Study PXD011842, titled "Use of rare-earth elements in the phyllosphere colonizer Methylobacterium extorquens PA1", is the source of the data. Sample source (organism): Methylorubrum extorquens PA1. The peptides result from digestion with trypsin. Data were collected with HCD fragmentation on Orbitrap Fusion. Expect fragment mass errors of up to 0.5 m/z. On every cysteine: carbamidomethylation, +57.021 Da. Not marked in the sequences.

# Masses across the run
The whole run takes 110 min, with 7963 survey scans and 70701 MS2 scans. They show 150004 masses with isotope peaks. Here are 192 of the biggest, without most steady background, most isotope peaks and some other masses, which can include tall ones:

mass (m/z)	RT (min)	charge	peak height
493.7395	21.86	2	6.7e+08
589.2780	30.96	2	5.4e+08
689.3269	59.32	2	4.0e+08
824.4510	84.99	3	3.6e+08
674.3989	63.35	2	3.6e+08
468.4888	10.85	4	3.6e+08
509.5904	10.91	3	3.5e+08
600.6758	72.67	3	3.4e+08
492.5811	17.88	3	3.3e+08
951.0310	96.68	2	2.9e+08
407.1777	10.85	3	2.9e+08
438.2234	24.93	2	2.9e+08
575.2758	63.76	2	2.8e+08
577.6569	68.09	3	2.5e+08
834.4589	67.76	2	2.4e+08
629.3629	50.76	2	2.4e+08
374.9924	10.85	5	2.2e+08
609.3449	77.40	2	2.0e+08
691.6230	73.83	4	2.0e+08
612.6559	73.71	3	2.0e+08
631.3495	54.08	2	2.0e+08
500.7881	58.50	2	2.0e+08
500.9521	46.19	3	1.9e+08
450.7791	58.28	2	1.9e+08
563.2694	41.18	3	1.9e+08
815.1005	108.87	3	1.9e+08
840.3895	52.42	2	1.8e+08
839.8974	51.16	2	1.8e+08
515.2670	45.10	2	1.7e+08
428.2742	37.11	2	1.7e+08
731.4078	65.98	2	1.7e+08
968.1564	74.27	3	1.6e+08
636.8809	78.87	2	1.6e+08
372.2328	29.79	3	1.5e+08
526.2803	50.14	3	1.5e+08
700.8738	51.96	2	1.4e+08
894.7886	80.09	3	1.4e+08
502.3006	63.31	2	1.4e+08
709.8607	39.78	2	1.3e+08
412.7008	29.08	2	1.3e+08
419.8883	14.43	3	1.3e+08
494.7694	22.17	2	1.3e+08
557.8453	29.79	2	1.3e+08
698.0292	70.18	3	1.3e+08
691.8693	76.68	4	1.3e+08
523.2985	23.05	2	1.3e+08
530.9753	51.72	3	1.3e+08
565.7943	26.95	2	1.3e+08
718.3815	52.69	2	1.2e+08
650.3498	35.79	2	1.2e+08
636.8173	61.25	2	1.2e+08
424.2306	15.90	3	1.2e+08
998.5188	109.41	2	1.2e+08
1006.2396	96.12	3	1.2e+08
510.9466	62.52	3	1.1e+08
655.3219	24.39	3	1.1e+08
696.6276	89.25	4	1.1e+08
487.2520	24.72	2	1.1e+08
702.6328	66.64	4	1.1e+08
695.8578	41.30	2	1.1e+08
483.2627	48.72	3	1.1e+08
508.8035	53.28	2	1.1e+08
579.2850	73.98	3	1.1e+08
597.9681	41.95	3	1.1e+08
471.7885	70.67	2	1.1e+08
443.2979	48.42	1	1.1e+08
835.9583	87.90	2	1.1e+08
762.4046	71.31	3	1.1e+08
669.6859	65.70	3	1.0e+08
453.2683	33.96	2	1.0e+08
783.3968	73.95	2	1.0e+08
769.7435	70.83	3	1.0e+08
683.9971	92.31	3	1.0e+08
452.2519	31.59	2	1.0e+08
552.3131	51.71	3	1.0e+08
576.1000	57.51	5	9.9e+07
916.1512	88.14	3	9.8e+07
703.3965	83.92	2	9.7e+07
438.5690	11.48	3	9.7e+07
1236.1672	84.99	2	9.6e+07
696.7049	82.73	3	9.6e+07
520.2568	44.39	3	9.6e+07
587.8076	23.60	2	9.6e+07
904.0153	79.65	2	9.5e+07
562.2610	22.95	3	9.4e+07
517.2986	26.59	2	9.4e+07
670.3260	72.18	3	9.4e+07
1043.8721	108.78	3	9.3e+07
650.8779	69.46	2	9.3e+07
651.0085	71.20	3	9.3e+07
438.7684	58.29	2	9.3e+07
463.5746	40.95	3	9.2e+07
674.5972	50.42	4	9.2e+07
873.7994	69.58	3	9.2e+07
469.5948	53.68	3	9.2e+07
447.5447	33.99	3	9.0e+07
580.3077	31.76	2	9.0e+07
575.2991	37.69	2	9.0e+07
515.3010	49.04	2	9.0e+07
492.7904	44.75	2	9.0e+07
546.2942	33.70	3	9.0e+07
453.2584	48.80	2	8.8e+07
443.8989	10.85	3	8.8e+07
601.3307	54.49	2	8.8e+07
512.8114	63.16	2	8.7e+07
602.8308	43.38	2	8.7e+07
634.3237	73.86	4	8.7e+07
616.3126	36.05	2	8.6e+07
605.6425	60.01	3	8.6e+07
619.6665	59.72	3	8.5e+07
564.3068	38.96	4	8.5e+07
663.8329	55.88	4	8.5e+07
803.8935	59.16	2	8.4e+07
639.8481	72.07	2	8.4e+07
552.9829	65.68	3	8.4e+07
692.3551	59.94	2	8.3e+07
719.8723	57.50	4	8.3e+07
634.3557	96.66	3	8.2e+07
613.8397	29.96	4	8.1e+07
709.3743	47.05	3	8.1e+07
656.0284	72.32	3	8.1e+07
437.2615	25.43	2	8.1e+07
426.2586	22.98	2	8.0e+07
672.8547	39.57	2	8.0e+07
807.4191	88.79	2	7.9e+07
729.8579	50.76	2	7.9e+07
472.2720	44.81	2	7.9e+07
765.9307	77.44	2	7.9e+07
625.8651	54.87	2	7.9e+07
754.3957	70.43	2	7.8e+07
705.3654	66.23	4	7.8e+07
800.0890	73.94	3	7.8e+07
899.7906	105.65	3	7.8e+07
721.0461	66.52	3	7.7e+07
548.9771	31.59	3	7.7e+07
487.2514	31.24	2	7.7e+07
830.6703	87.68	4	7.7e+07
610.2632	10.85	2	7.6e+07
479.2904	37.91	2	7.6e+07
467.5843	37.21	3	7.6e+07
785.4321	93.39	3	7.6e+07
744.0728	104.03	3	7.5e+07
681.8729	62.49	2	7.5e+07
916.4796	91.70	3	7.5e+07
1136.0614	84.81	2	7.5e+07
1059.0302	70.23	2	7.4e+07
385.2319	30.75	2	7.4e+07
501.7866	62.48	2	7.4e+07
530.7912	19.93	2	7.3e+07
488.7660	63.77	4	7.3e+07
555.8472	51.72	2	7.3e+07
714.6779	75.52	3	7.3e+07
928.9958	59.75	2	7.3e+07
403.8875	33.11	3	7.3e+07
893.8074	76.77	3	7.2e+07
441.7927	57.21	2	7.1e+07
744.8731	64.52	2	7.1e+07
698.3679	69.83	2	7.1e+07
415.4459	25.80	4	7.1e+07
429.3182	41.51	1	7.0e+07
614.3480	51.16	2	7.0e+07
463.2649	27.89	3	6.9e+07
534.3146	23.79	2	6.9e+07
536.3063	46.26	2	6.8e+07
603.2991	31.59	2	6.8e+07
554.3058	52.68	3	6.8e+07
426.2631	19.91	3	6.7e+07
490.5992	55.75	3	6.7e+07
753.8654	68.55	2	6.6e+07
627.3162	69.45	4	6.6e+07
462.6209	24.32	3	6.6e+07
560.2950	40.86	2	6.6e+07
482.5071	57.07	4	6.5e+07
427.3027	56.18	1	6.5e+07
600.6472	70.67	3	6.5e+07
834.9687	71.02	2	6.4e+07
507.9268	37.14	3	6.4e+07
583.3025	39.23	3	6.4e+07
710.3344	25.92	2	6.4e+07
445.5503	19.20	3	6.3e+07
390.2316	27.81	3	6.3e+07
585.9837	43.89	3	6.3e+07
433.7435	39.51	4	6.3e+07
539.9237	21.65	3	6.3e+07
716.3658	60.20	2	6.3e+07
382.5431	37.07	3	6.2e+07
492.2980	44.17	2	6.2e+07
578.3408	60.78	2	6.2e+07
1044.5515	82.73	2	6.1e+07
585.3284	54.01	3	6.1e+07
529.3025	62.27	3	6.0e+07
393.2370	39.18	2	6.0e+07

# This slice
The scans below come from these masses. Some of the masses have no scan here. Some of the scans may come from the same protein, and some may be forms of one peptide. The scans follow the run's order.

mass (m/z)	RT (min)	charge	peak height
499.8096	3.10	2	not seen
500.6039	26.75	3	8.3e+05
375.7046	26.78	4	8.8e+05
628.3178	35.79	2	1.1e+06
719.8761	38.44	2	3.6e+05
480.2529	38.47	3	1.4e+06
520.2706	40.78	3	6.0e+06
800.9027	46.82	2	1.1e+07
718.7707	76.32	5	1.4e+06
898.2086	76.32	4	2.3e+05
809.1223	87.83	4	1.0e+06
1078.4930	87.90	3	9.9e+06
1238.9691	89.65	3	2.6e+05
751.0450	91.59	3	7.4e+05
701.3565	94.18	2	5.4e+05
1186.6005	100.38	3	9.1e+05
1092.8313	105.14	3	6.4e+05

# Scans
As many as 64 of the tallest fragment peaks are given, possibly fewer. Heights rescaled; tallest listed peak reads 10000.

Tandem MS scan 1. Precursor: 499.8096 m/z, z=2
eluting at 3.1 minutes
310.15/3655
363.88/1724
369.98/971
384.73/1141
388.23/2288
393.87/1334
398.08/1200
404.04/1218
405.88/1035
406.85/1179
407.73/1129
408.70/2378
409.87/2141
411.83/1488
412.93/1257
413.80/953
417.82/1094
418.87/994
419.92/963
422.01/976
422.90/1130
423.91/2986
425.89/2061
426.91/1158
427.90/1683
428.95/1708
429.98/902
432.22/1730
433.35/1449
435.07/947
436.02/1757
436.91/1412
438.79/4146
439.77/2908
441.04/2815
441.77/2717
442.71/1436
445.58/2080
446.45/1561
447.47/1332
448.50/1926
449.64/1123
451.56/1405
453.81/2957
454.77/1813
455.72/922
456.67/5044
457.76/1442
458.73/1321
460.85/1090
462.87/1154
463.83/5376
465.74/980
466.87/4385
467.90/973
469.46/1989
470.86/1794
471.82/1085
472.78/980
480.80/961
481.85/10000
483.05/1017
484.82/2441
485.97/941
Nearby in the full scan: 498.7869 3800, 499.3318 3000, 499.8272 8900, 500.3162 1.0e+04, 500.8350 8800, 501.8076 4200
Identified fragments: nothing assigned
Leading candidate: not identified

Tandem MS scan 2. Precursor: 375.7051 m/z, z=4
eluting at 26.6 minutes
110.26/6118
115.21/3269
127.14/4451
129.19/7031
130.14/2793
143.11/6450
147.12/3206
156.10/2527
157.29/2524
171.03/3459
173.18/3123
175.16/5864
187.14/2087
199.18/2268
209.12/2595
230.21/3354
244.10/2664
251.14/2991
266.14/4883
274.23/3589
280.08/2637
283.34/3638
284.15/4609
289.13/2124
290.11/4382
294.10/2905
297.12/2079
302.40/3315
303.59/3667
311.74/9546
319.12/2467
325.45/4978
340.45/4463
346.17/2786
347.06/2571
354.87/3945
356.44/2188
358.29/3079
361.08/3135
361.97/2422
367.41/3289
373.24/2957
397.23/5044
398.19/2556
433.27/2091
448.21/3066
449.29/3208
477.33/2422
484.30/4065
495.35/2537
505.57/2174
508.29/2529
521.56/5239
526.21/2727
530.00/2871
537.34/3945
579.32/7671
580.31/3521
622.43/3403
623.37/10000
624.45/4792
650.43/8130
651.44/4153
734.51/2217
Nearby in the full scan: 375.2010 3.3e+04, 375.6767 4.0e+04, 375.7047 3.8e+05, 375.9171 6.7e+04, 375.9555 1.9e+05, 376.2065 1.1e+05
Identified fragments: 147.12 [y(1) +K], 284.15 [y(2) +H], 397.23 [y(3) +L], 199.18 [y(3)²⁺], 526.21 [y(4) +E], 623.37 [y(5) +P], 289.13 [y(7)³⁺ +LQ], 530.00 [y(9)²⁺ +HG], 319.12 [b(7)²⁺], 266.14 [y(2)-H2O], 508.29 [y(4)-H2O], 129.19 [a(2) or y(1)-H2O], 579.32 [b(6) or y(10)²⁺], 110.26 [Imm-H], 624.45 [y(5)+i]
Leading candidate: VGGEVHGLQPELHK
Confidence in the match: 0.99
From: Cytochrome c1 (KEC54_14390, A0AAX3W8Q0, Methylorubrum extorquens)

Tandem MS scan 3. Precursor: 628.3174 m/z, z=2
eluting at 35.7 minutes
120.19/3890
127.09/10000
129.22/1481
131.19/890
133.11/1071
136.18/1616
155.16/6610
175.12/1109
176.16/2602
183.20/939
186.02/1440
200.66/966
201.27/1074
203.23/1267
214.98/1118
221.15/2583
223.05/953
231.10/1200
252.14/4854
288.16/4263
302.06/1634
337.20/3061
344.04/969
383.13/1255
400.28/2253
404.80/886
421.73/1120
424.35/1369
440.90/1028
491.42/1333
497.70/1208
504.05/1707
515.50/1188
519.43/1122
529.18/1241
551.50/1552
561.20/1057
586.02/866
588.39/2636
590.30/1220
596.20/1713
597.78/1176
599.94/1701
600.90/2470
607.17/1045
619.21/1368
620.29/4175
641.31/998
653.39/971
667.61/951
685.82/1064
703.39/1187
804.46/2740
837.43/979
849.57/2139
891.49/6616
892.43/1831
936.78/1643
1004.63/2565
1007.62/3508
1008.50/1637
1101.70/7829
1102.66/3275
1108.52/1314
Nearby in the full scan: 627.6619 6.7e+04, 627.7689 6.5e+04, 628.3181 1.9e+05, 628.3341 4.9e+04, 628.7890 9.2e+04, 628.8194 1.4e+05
Identified fragments: 175.12 [y(1) +R], 288.16 [y(2) +L], 588.39 [y(5) +GQD], 703.39 [y(6) +D], 804.46 [y(7) +T], 891.49 [y(8) +S], 1004.63 [y(9) +I], 1101.70 [y(10) +P], 551.50 [y(10)²⁺], 599.94 [y(11)²⁺ +P], 155.16 [b(2) +GP], 252.14 [b(3) +P], 127.09 [a(2)], 337.20 [a(4)], 424.35 [a(5)], 620.29 [prec-NH3²⁺], 892.43 [y(8)+i], 1102.66 [y(10)+i]
Leading candidate: GPPISTDGQDLR
Confidence in the match: 0.99
From: Uncharacterized protein (BK022_11930, A0A1S1P5M9, Methylorubrum extorquens)

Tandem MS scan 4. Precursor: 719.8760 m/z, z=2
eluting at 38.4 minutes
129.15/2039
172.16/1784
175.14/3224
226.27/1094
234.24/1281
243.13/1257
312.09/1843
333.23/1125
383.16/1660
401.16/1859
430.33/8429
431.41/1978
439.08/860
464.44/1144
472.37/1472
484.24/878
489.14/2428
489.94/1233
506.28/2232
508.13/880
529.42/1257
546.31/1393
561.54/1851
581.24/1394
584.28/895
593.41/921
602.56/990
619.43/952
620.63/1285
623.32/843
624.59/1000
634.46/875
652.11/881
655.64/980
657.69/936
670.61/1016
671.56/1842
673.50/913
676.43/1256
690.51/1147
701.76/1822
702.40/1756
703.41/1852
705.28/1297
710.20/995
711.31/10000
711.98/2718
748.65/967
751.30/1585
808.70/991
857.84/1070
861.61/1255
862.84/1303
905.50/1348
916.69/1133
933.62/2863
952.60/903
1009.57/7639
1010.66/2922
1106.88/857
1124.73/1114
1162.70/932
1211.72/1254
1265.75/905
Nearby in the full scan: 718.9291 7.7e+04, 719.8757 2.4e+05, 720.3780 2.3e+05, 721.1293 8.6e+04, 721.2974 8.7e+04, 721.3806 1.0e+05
Identified fragments: 175.14 [y(1) +R], 506.28 [y(4) +PAY], 690.51 [y(6) +LA], 952.60 [y(8) +YV], 1009.57 [y(9) +G], 1124.73 [y(10) +D], 1211.72 [y(11) +S], 430.33 [b(4)], 933.62 [b(9)], 129.15 [a(1)], 905.50 [a(9)], 711.31 [prec-H2O²⁺], 431.41 [b(4)+i], 1010.66 [y(9)+i]
Leading candidate: RASDGYVLAPAYR
Confidence in the match: 0.99
From: Uncharacterized protein (BK022_11930, A0A1S1P5M9, Methylorubrum extorquens)

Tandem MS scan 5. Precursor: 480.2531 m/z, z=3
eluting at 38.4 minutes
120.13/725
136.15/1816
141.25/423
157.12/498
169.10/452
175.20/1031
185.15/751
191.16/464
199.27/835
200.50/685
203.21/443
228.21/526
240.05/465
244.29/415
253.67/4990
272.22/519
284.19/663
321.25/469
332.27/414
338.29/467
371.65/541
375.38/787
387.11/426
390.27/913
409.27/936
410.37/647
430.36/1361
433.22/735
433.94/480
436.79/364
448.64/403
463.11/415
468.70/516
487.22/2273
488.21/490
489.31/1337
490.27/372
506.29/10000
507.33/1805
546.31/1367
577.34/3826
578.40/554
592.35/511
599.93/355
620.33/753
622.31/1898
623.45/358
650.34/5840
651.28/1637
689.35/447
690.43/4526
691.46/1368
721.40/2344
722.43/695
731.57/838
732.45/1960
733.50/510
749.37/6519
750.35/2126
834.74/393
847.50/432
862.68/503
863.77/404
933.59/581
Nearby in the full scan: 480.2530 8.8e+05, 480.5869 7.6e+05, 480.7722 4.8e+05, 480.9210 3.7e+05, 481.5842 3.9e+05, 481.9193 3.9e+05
Same neutral mass as scan 4, in a different charge state and at about the same time. Shared peaks include scan 4's b(4), b(9), y(1), y(4) and y(6).
Identified fragments: 175.20 [y(1) +R], 338.29 [y(2) +Y], 409.27 [y(3) +A], 506.29 [y(4) +P], 253.67 [y(4)²⁺], 577.34 [y(5) +A], 690.43 [y(6) +L], 228.21 [b(2) +RA], 430.36 [b(4) +SD], 487.22 [b(5) +G], 650.34 [b(6) +Y], 749.37 [b(7) +V], 375.38 [b(7)²⁺], 933.59 [b(9) +LA], 157.12 [y(1)-H2O], 489.31 [y(4)-NH3], 622.31 [a(6)], 721.40 [a(7)], 136.15 [Imm-Y], 488.21 [b(5)+i], 490.27 [y(4)-NH3+i], 507.33 [y(4)+i], 578.40 [y(5)+i], 651.28 [b(6)+i], 691.46 [y(6)+i], 750.35 [b(7)+i]
Leading candidate: RASDGYVLAPAYR
Confidence in the match: 0.99
From: Uncharacterized protein (BK022_11930, A0A1S1P5M9, Methylorubrum extorquens)

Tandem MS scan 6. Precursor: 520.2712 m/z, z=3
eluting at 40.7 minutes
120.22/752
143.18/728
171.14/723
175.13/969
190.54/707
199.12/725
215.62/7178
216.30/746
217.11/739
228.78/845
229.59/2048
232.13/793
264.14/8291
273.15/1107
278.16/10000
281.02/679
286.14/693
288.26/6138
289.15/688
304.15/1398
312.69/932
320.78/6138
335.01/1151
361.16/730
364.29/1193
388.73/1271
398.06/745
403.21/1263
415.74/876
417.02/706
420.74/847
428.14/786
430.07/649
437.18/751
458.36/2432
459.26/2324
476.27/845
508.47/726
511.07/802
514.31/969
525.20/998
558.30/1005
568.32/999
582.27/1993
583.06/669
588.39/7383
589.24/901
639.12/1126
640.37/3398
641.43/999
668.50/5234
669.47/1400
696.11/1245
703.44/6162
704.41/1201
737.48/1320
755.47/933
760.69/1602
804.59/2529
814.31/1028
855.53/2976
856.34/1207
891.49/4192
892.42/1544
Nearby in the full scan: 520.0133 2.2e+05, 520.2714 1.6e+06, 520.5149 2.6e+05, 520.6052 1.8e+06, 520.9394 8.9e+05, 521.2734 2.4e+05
Relative to scan 3, the neutral mass is about 303.17 Da heavier. Shared peaks include that scan's y(1), y(2), y(5), y(6), y(7) and y(8). Moved by the same mass: scan 3's b(2) to 458.36 (b(4) here).
Identified fragments: 175.13 [y(1) +R], 288.26 [y(2) +L], 403.21 [y(3) +D], 588.39 [y(5) +GQ], 703.44 [y(6) +D], 804.59 [y(7) +T], 891.49 [y(8) +S], 304.15 [b(2) +FR], 361.16 [b(3) +G], 458.36 [b(4) +P], 278.16 [b(5)²⁺ +P], 668.50 [b(6) +I], 335.01 [b(6)²⁺], 755.47 [b(7) +S], 286.14 [b(2)-H2O], 737.48 [b(7)-H2O], 589.24 [y(5)+i], 669.47 [b(6)+i], 704.41 [y(6)+i], 892.42 [y(8)+i]
Leading candidate: FRGPPISTDGQDLR
Confidence in the match: 0.99
From: Uncharacterized protein (BK022_11930, A0A1S1P5M9, Methylorubrum extorquens)

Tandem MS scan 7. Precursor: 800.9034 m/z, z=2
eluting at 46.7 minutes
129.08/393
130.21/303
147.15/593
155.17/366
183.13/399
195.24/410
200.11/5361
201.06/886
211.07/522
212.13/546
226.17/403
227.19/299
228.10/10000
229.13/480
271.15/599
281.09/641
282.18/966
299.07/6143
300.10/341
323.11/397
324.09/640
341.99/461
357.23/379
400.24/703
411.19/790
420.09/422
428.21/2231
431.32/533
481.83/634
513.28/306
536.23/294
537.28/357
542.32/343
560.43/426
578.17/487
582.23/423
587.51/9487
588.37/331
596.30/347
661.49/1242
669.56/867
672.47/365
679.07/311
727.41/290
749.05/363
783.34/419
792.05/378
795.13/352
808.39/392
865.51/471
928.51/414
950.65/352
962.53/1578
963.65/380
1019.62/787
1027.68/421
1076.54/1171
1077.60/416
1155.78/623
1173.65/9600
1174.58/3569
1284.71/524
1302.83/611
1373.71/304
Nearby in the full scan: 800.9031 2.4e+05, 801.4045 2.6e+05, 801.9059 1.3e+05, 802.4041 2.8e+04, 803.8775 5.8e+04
Identified fragments: 147.15 [y(1) +K], 431.32 [y(4) +GQV], 560.43 [y(5) +E], 661.49 [y(6) +T], 808.39 [y(7) +F], 865.51 [y(8) +G], 962.53 [y(9) +P], 481.83 [y(9)²⁺], 1019.62 [y(10) +G], 1076.54 [y(11) +G], 1173.65 [y(12) +P], 587.51 [y(12)²⁺], 1373.71 [y(14) +AE], 228.10 [b(2) +NL], 299.07 [b(3) +A], 428.21 [b(4) +E], 582.23 [b(6) +PG], 129.08 [y(1)-H2O], 357.23 [y(3)-NH3], 542.32 [y(5)-H2O], 1284.71 [y(13)-H2O], 211.07 [b(2)-NH3], 282.18 [b(3)-NH3], 411.19 [b(4)-NH3], 200.11 [a(2)], 271.15 [a(3)], 400.24 [a(4)], 792.05 [prec-H2O²⁺], 963.65 [y(9)+i], 1077.60 [y(11)+i], 1174.58 [y(12)+i]
Leading candidate: NLAEPGGPGFTEGQVK
Confidence in the match: 0.99
From: Cytochrome c1 (KEC54_14390, A0AAX3W8Q0, Methylorubrum extorquens)

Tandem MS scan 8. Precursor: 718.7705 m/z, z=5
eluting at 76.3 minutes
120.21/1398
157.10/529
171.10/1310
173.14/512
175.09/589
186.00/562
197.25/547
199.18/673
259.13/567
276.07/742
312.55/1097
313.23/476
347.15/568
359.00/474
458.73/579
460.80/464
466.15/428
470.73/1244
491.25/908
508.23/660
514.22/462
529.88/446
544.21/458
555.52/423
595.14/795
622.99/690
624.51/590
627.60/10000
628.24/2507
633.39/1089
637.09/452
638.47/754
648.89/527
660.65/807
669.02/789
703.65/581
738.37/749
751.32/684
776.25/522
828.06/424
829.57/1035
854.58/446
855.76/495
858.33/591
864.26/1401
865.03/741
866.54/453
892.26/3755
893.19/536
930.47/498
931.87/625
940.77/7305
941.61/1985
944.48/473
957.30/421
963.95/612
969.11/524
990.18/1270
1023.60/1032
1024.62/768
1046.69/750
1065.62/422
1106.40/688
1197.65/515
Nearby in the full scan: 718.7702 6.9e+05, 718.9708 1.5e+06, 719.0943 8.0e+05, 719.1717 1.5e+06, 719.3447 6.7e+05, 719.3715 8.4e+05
Identified fragments: 175.09 [y(1) +R], 312.55 [y(5)²⁺], 854.58 [y(7) +TE], 940.77 [y(16)²⁺], 627.60 [y(16)³⁺], 990.18 [y(17)²⁺ +V], 660.65 [y(17)³⁺], 1023.60 [b(10)], 633.39 [b(12)²⁺ +LE], 892.26 [b(9) or y(15)²⁺], 120.21 [Imm-F], 1024.62 [b(10)+i]
Leading candidate: ALLDAAHEAMLEAFQVPPGDRYQIVTEHKPSR
Confidence in the match: 0.90
From: Tautomerase family protein (BK022_19260, A0A1S1P173, Methylorubrum extorquens)

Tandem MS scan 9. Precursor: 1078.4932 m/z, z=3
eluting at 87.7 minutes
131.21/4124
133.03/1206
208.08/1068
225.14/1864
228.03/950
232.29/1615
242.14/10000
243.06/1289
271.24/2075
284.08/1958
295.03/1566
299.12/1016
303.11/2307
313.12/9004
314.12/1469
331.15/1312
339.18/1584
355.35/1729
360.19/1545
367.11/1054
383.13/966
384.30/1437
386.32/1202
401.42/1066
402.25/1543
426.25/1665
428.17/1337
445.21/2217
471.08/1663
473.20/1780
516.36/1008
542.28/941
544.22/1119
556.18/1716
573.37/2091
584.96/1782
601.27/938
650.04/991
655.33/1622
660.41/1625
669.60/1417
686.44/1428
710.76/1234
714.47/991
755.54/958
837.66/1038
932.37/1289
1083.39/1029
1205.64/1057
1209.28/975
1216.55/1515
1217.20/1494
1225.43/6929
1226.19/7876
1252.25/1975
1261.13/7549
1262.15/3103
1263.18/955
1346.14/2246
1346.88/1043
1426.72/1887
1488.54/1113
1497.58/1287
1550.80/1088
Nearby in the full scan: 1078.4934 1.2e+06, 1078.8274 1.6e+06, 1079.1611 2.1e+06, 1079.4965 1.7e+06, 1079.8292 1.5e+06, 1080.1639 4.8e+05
Identified fragments: 232.29 [y(2) +GR], 426.25 [y(4) +GH], 573.37 [y(5) +F], 660.41 [y(6) +S], 1205.64 [y(10)], 1083.39 [y(19)²⁺], 1225.43 [y(22)²⁺ +PAD], 242.14 [b(2) +LQ], 313.12 [b(3) +A], 384.30 [b(4) +A], 544.22 [b(5) +C], 601.27 [b(6) +G], 714.47 [b(7) +I], 650.04 [b(13)²⁺], 225.14 [b(2)-NH3], 686.44 [a(7)]
Leading candidate: LQAACGIAPADVMVSTVENTDEDWSFGHGR
Confidence in the match: 0.90
From: a variant or close relative of Tautomerase family protein (BK022_19260, A0A1S1P173, Methylorubrum extorquens)

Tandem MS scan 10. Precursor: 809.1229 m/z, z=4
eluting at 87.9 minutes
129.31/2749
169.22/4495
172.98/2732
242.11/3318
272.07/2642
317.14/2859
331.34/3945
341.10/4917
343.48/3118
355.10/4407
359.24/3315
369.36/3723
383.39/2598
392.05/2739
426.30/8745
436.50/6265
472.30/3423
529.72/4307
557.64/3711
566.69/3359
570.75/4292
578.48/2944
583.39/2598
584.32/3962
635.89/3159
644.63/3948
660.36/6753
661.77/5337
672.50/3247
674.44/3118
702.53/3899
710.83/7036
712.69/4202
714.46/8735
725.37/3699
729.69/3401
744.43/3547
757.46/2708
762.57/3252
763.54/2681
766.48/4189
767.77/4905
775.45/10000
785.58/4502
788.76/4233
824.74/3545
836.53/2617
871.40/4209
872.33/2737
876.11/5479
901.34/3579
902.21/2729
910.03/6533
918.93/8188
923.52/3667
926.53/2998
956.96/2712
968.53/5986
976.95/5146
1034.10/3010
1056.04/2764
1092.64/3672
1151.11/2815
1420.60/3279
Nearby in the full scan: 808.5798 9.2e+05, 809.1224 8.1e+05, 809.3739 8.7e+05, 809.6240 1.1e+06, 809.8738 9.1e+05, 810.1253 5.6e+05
Same neutral mass as scan 9, at another charge and at about the same time. The peaks in common include that scan's b(2), b(7), y(4) and y(6).
Identified fragments: 369.36 [y(3) +HGR], 426.30 [y(4) +G], 660.36 [y(6) +SF], 1420.60 [y(12)], 918.93 [y(16)²⁺], 968.53 [y(17)²⁺ +V], 1034.10 [y(18)²⁺ +M], 242.11 [b(2) +LQ], 714.46 [b(7)], 785.58 [b(8) +A], 583.39 [b(6)-H2O], 757.46 [a(8)]
Leading candidate: LQAACGIAPADVMVSTVENTDEDWSFGHGR
Confidence in the match: 0.90
From: a variant or close relative of Tautomerase family protein (BK022_19260, A0A1S1P173, Methylorubrum extorquens)

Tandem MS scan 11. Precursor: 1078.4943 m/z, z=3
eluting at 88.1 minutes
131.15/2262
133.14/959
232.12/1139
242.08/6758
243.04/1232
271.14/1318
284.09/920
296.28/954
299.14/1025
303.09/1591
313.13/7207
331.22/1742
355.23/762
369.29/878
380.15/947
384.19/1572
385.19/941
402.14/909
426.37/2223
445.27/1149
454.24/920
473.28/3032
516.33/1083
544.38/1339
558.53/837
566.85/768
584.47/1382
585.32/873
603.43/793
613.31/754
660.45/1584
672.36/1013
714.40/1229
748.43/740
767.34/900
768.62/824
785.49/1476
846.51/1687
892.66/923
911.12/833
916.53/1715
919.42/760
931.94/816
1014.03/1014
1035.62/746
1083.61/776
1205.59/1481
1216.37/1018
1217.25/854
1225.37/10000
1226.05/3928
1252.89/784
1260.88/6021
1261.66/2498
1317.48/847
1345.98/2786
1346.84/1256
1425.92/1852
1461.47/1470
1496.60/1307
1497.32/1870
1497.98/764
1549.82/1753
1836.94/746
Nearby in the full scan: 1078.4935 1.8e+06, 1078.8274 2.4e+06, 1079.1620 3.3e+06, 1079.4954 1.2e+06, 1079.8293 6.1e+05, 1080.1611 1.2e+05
Same neutral mass as scan 10, in a different charge state and at about the same time. The peaks in common include that scan's b(2), b(7), b(8), y(3), y(4) and y(6).
Identified fragments: 232.12 [y(2) +GR], 369.29 [y(3) +H], 426.37 [y(4) +G], 660.45 [y(6) +SF], 846.51 [y(7) +W], 1205.59 [y(10) +DED], 603.43 [y(10)²⁺], 1549.82 [y(13) +ENT], 1836.94 [y(16) +STV], 613.31 [y(16)³⁺], 1083.61 [y(19)²⁺ +VMV], 1225.37 [y(22)²⁺ +PAD], 1260.88 [y(23)²⁺ +A], 1317.48 [y(24)²⁺ +I], 1345.98 [y(25)²⁺ +G], 1425.92 [y(26)²⁺ +C], 1461.47 [y(27)²⁺ +A], 1496.60 [y(28)²⁺ +A], 242.08 [b(2) +LQ], 313.13 [b(3) +A], 384.19 [b(4) +A], 544.38 [b(5) +C], 714.40 [b(7) +GI], 785.49 [b(8) +A], 1216.37 [y(22)-H2O²⁺], 296.28 [b(3)-NH3], 767.34 [b(8)-H2O], 516.33 [a(5)]
Leading candidate: LQAACGIAPADVMVSTVENTDEDWSFGHGR
Confidence in the match: 0.99
From: a variant or close relative of Tautomerase family protein (BK022_19260, A0A1S1P173, Methylorubrum extorquens)

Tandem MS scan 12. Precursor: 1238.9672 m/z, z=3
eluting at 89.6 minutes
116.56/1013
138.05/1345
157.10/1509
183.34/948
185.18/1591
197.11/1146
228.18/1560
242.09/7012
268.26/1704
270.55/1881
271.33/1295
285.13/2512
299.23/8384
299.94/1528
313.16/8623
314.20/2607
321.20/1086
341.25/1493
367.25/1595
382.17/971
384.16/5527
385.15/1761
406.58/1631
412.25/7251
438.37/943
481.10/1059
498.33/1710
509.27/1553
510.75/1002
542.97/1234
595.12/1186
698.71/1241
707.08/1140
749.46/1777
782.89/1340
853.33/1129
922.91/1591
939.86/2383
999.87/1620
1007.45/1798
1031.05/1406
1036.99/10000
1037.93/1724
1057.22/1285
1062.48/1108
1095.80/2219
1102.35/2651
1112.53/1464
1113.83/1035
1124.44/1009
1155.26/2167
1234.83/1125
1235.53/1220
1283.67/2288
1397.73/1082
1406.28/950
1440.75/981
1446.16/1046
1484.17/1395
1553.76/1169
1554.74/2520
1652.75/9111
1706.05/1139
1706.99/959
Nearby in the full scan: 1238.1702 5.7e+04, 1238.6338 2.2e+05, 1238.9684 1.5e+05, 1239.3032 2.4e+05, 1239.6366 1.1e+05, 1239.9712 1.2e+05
Identified fragments: 498.33 [y(9)²⁺], 1706.05 [y(15)], 698.71 [y(19)³⁺], 1095.80 [y(20)²⁺ +P], 1124.44 [y(21)²⁺ +G], 1554.74 [y(30)²⁺], 1036.99 [y(30)³⁺], 1652.75 [y(32)²⁺ +PV], 185.18 [b(2) +AI], 242.09 [b(3) +G], 313.16 [b(4) +A], 412.25 [b(5) +V], 509.27 [b(6) +P], 285.13 [a(4)], 384.16 [a(5)], 1440.75 [a(16)], 853.33 [b(19)-H2O²⁺ or y(15)²⁺], 1706.99 [y(15)+i]
Leading candidate: AIGAVPVPTVMNGGGFGPTGNDYYGN(+0.98)VLLATPQGPRR
Confidence in the match: 0.45
Could also be: AIGAVPVPTVMNGGGFGPTGNDYYGNVLLATPQGPRR picked at isotope +1 (0.10); AIGAVPVPTVMNGGGFGPTGN(+0.98)DYYGNVLLATPQGPRR (0.10); AIGAVPVPTVMNGGGFGPTGNDYYGNVLLATPQ(+0.98)GPRR (0.10)
From: Uncharacterized protein (BK022_11930, A0A1S1P5M9, Methylorubrum extorquens), if the peptide is right

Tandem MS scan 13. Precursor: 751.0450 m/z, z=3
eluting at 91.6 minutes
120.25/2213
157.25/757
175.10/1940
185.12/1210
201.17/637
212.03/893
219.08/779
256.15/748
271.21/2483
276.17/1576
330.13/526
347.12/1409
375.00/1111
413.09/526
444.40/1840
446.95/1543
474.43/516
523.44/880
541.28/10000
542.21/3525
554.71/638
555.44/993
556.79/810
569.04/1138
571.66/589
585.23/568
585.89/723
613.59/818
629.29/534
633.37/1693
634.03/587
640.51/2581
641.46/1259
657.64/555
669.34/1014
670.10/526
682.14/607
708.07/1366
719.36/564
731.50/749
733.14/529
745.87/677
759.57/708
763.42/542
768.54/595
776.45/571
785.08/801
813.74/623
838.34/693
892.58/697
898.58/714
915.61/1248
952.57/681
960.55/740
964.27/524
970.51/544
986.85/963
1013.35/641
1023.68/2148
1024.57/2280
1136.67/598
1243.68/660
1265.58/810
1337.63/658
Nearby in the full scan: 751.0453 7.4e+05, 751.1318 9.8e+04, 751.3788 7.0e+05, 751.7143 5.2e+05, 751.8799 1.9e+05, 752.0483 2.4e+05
Relative to scan 8, the neutral mass is about 1338.70 Da lighter. Shared peaks include scan 8's b(10), b(12)²⁺ and y(1). Shifted by that mass, divided by the ion's charge: that scan's y(16)²⁺ to 271.21 (y(5)²⁺ here).
Identified fragments: 175.10 [y(1) +R], 444.40 [y(4) +PGD], 541.28 [y(5) +P], 271.21 [y(5)²⁺], 640.51 [y(6) +V], 768.54 [y(7) +Q], 915.61 [y(8) +F], 986.85 [y(9) +A], 185.12 [b(2) +AL], 555.44 [b(6)], 892.58 [b(9) +HEA], 446.95 [b(9)²⁺], 1023.68 [b(10) +M], 1136.67 [b(11) +L], 569.04 [b(11)²⁺], 1265.58 [b(12) +E], 633.37 [b(12)²⁺], 523.44 [y(5)-H2O], 898.58 [y(8)-NH3], 347.12 [y(3) or b(7)²⁺], 120.25 [Imm-F], 542.21 [y(5)+i], 641.46 [y(6)+i]
Leading candidate: ALLDAAHEAMLEAFQVPPGDR
Confidence in the match: 0.99
From: Tautomerase family protein (BK022_19260, A0A1S1P173, Methylorubrum extorquens)

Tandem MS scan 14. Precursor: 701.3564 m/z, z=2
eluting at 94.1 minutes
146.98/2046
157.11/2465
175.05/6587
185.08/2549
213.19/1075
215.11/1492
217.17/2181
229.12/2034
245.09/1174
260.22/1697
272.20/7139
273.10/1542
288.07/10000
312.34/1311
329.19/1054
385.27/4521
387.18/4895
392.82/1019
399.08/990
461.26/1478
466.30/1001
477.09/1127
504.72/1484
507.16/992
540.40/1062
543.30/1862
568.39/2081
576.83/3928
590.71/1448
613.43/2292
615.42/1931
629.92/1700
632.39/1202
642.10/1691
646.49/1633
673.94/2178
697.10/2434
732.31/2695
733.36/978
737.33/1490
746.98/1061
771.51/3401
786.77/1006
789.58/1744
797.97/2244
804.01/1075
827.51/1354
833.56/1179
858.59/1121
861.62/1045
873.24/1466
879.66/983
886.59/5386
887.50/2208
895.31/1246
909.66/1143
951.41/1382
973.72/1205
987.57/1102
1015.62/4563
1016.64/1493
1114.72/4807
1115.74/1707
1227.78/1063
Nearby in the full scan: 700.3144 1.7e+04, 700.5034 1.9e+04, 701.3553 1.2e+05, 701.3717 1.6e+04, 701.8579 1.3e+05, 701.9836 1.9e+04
Identified fragments: 272.20 [y(2) +PR], 385.27 [y(3) +I], 613.43 [y(5) +LD], 771.51 [y(7) +TG], 886.59 [y(8) +D], 1015.62 [y(9) +E], 1114.72 [y(10) +V], 1227.78 [y(11) +I], 288.07 [b(2) +(+43.01)-MI], 387.18 [b(3) +V], 732.31 [b(6) +EDT], 157.11 [y(1)-H2O], 146.98 [a(1)], 260.22 [a(2)], 175.05 [y(1) or b(1)], 733.36 [b(6)+i], 887.50 [y(8)+i], 1016.64 [y(9)+i], 1115.74 [y(10)+i]
Leading candidate: (+43.01)-MIVEDTGLDIPR
Confidence in the match: 0.85
From: Tautomerase family protein (BK022_19260, A0A1S1P173, Methylorubrum extorquens)

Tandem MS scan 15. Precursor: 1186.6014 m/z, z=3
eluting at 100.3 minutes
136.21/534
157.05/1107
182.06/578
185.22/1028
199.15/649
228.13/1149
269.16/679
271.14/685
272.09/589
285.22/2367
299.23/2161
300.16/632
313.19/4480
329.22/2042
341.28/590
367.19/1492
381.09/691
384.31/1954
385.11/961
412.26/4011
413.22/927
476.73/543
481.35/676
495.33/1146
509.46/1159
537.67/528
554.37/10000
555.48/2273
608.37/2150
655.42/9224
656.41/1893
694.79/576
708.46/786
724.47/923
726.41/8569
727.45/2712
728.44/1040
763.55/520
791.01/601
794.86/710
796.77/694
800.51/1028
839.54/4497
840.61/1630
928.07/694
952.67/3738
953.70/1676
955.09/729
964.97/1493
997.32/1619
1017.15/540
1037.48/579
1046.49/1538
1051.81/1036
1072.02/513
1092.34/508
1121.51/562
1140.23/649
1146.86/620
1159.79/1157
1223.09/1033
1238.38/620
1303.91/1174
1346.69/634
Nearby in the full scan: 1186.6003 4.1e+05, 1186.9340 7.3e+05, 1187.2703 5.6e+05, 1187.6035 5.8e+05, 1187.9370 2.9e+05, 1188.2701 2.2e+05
Identified fragments: 329.22 [y(3) +GPR], 554.37 [y(5) +PQ], 655.42 [y(6) +T], 726.41 [y(7) +A], 839.54 [y(8) +L], 952.67 [y(9) +L], 476.73 [y(9)²⁺], 1051.81 [y(10) +V], 1017.15 [y(19)²⁺], 185.22 [b(2) +AI], 313.19 [b(4) +GA], 412.26 [b(5) +V], 509.46 [b(6) +P], 608.37 [b(7) +V], 1303.91 [b(27)²⁺], 708.46 [y(7)-H2O], 1159.79 [b(24)-H2O²⁺], 285.22 [a(4)], 384.31 [a(5)], 481.35 [a(6)], 136.21 [Imm-Y], 413.22 [b(5)+i], 555.48 [y(5)+i], 656.41 [y(6)+i], 727.45 [y(7)+i], 840.61 [y(8)+i], 953.70 [y(9)+i]
Leading candidate: AIGAVPVPTVMNGGGFGPTGNDYYGNVLLATPQGPR
Confidence in the match: 0.90
From: Uncharacterized protein (BK022_11930, A0A1S1P5M9, Methylorubrum extorquens)

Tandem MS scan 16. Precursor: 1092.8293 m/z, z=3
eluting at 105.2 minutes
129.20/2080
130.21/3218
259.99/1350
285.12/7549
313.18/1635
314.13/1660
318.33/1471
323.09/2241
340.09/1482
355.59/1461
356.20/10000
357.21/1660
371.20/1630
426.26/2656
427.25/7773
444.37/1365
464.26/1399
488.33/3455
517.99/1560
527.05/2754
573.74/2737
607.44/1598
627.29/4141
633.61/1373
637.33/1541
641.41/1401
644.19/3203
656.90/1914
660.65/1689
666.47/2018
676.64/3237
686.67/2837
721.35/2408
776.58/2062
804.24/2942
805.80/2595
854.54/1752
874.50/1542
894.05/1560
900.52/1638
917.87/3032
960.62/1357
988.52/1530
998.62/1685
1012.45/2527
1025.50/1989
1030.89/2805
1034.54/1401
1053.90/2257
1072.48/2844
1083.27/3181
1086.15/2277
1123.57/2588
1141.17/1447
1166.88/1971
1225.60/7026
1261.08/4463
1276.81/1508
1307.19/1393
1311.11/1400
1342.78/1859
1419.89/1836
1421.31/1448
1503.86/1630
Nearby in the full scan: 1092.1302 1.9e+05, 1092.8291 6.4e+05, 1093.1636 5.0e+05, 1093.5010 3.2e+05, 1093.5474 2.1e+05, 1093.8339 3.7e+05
Identified fragments: 426.26 [y(4)], 1083.27 [y(19)²⁺], 1141.17 [y(20)²⁺ +D], 285.12 [b(2) +(+43.01)-LQ], 356.20 [b(3) +A], 427.25 [b(4) +A], 644.19 [b(6) +CG], 1072.48 [y(9)-H2O], 627.29 [b(6)-NH3], 129.20 [a(1)], 357.21 [b(3)+i]
Leading candidate: (+43.01)-LQAACGIAPADVMVSTVENTDEDWSFGHGR
Confidence in the match: 0.40
From: a variant or close relative of Tautomerase family protein (BK022_19260, A0A1S1P173, Methylorubrum extorquens), if the peptide is right

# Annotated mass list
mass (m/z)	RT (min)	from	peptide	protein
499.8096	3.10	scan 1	no label	-
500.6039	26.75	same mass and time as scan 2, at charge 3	VGGEVHGLQPELHK	Cytochrome c1 (A0AAX3W8Q0)
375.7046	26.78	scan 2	VGGEVHGLQPELHK	Cytochrome c1 (A0AAX3W8Q0)
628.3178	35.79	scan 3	GPPISTDGQDLR	Uncharacterized protein (A0A1S1P5M9)
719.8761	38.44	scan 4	RASDGYVLAPAYR	Uncharacterized protein (A0A1S1P5M9)
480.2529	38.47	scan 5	RASDGYVLAPAYR	Uncharacterized protein (A0A1S1P5M9)
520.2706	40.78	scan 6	FRGPPISTDGQDLR	Uncharacterized protein (A0A1S1P5M9)
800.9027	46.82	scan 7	NLAEPGGPGFTEGQVK	Cytochrome c1 (A0AAX3W8Q0)
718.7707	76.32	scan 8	ALLDAAHEAMLEAFQVPPGDRYQIVTEHKPSR	Tautomerase family protein (A0A1S1P173)
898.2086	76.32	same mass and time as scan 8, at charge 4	ALLDAAHEAMLEAFQVPPGDRYQIVTEHKPSR	Tautomerase family protein (A0A1S1P173)
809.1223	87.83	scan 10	LQAACGIAPADVMVSTVENTDEDWSFGHGR	a variant or close relative of Tautomerase family protein (A0A1S1P173)
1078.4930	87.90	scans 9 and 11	LQAACGIAPADVMVSTVENTDEDWSFGHGR	a variant or close relative of Tautomerase family protein (A0A1S1P173)
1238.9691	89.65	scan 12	AIGAVPVPTVMNGGGFGPTGNDYYGN(+0.98)VLLATPQGPRR (only a guess)	Uncharacterized protein (A0A1S1P5M9), if the peptide is right
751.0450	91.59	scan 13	ALLDAAHEAMLEAFQVPPGDR	Tautomerase family protein (A0A1S1P173)
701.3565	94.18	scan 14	(+43.01)-MIVEDTGLDIPR	Tautomerase family protein (A0A1S1P173)
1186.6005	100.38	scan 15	AIGAVPVPTVMNGGGFGPTGNDYYGNVLLATPQGPR	Uncharacterized protein (A0A1S1P5M9)
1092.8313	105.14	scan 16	(+43.01)-LQAACGIAPADVMVSTVENTDEDWSFGHGR (only a guess)	a variant or close relative of Tautomerase family protein (A0A1S1P173), if the peptide is right

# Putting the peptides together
- Scans 2 and 7: 2 peptides of Cytochrome c1 (KEC54_14390, A0AAX3W8Q0, Methylorubrum extorquens). These scans cover residues 74-89 and 282-295 of its 297 residues.
- Scans 3, 4, 5, 6 and 15: 4 peptides of Uncharacterized protein (BK022_11930, A0A1S1P5M9, Methylorubrum extorquens). These scans cover residues 48-110 of its 115 residues. Scan 12 may belong here too.
- Scans 8, 9, 10, 11, 13 and 14: 4 peptides of Tautomerase family protein (BK022_19260, A0A1S1P173, Methylorubrum extorquens) or of its close relatives. Scan 16 may belong here too.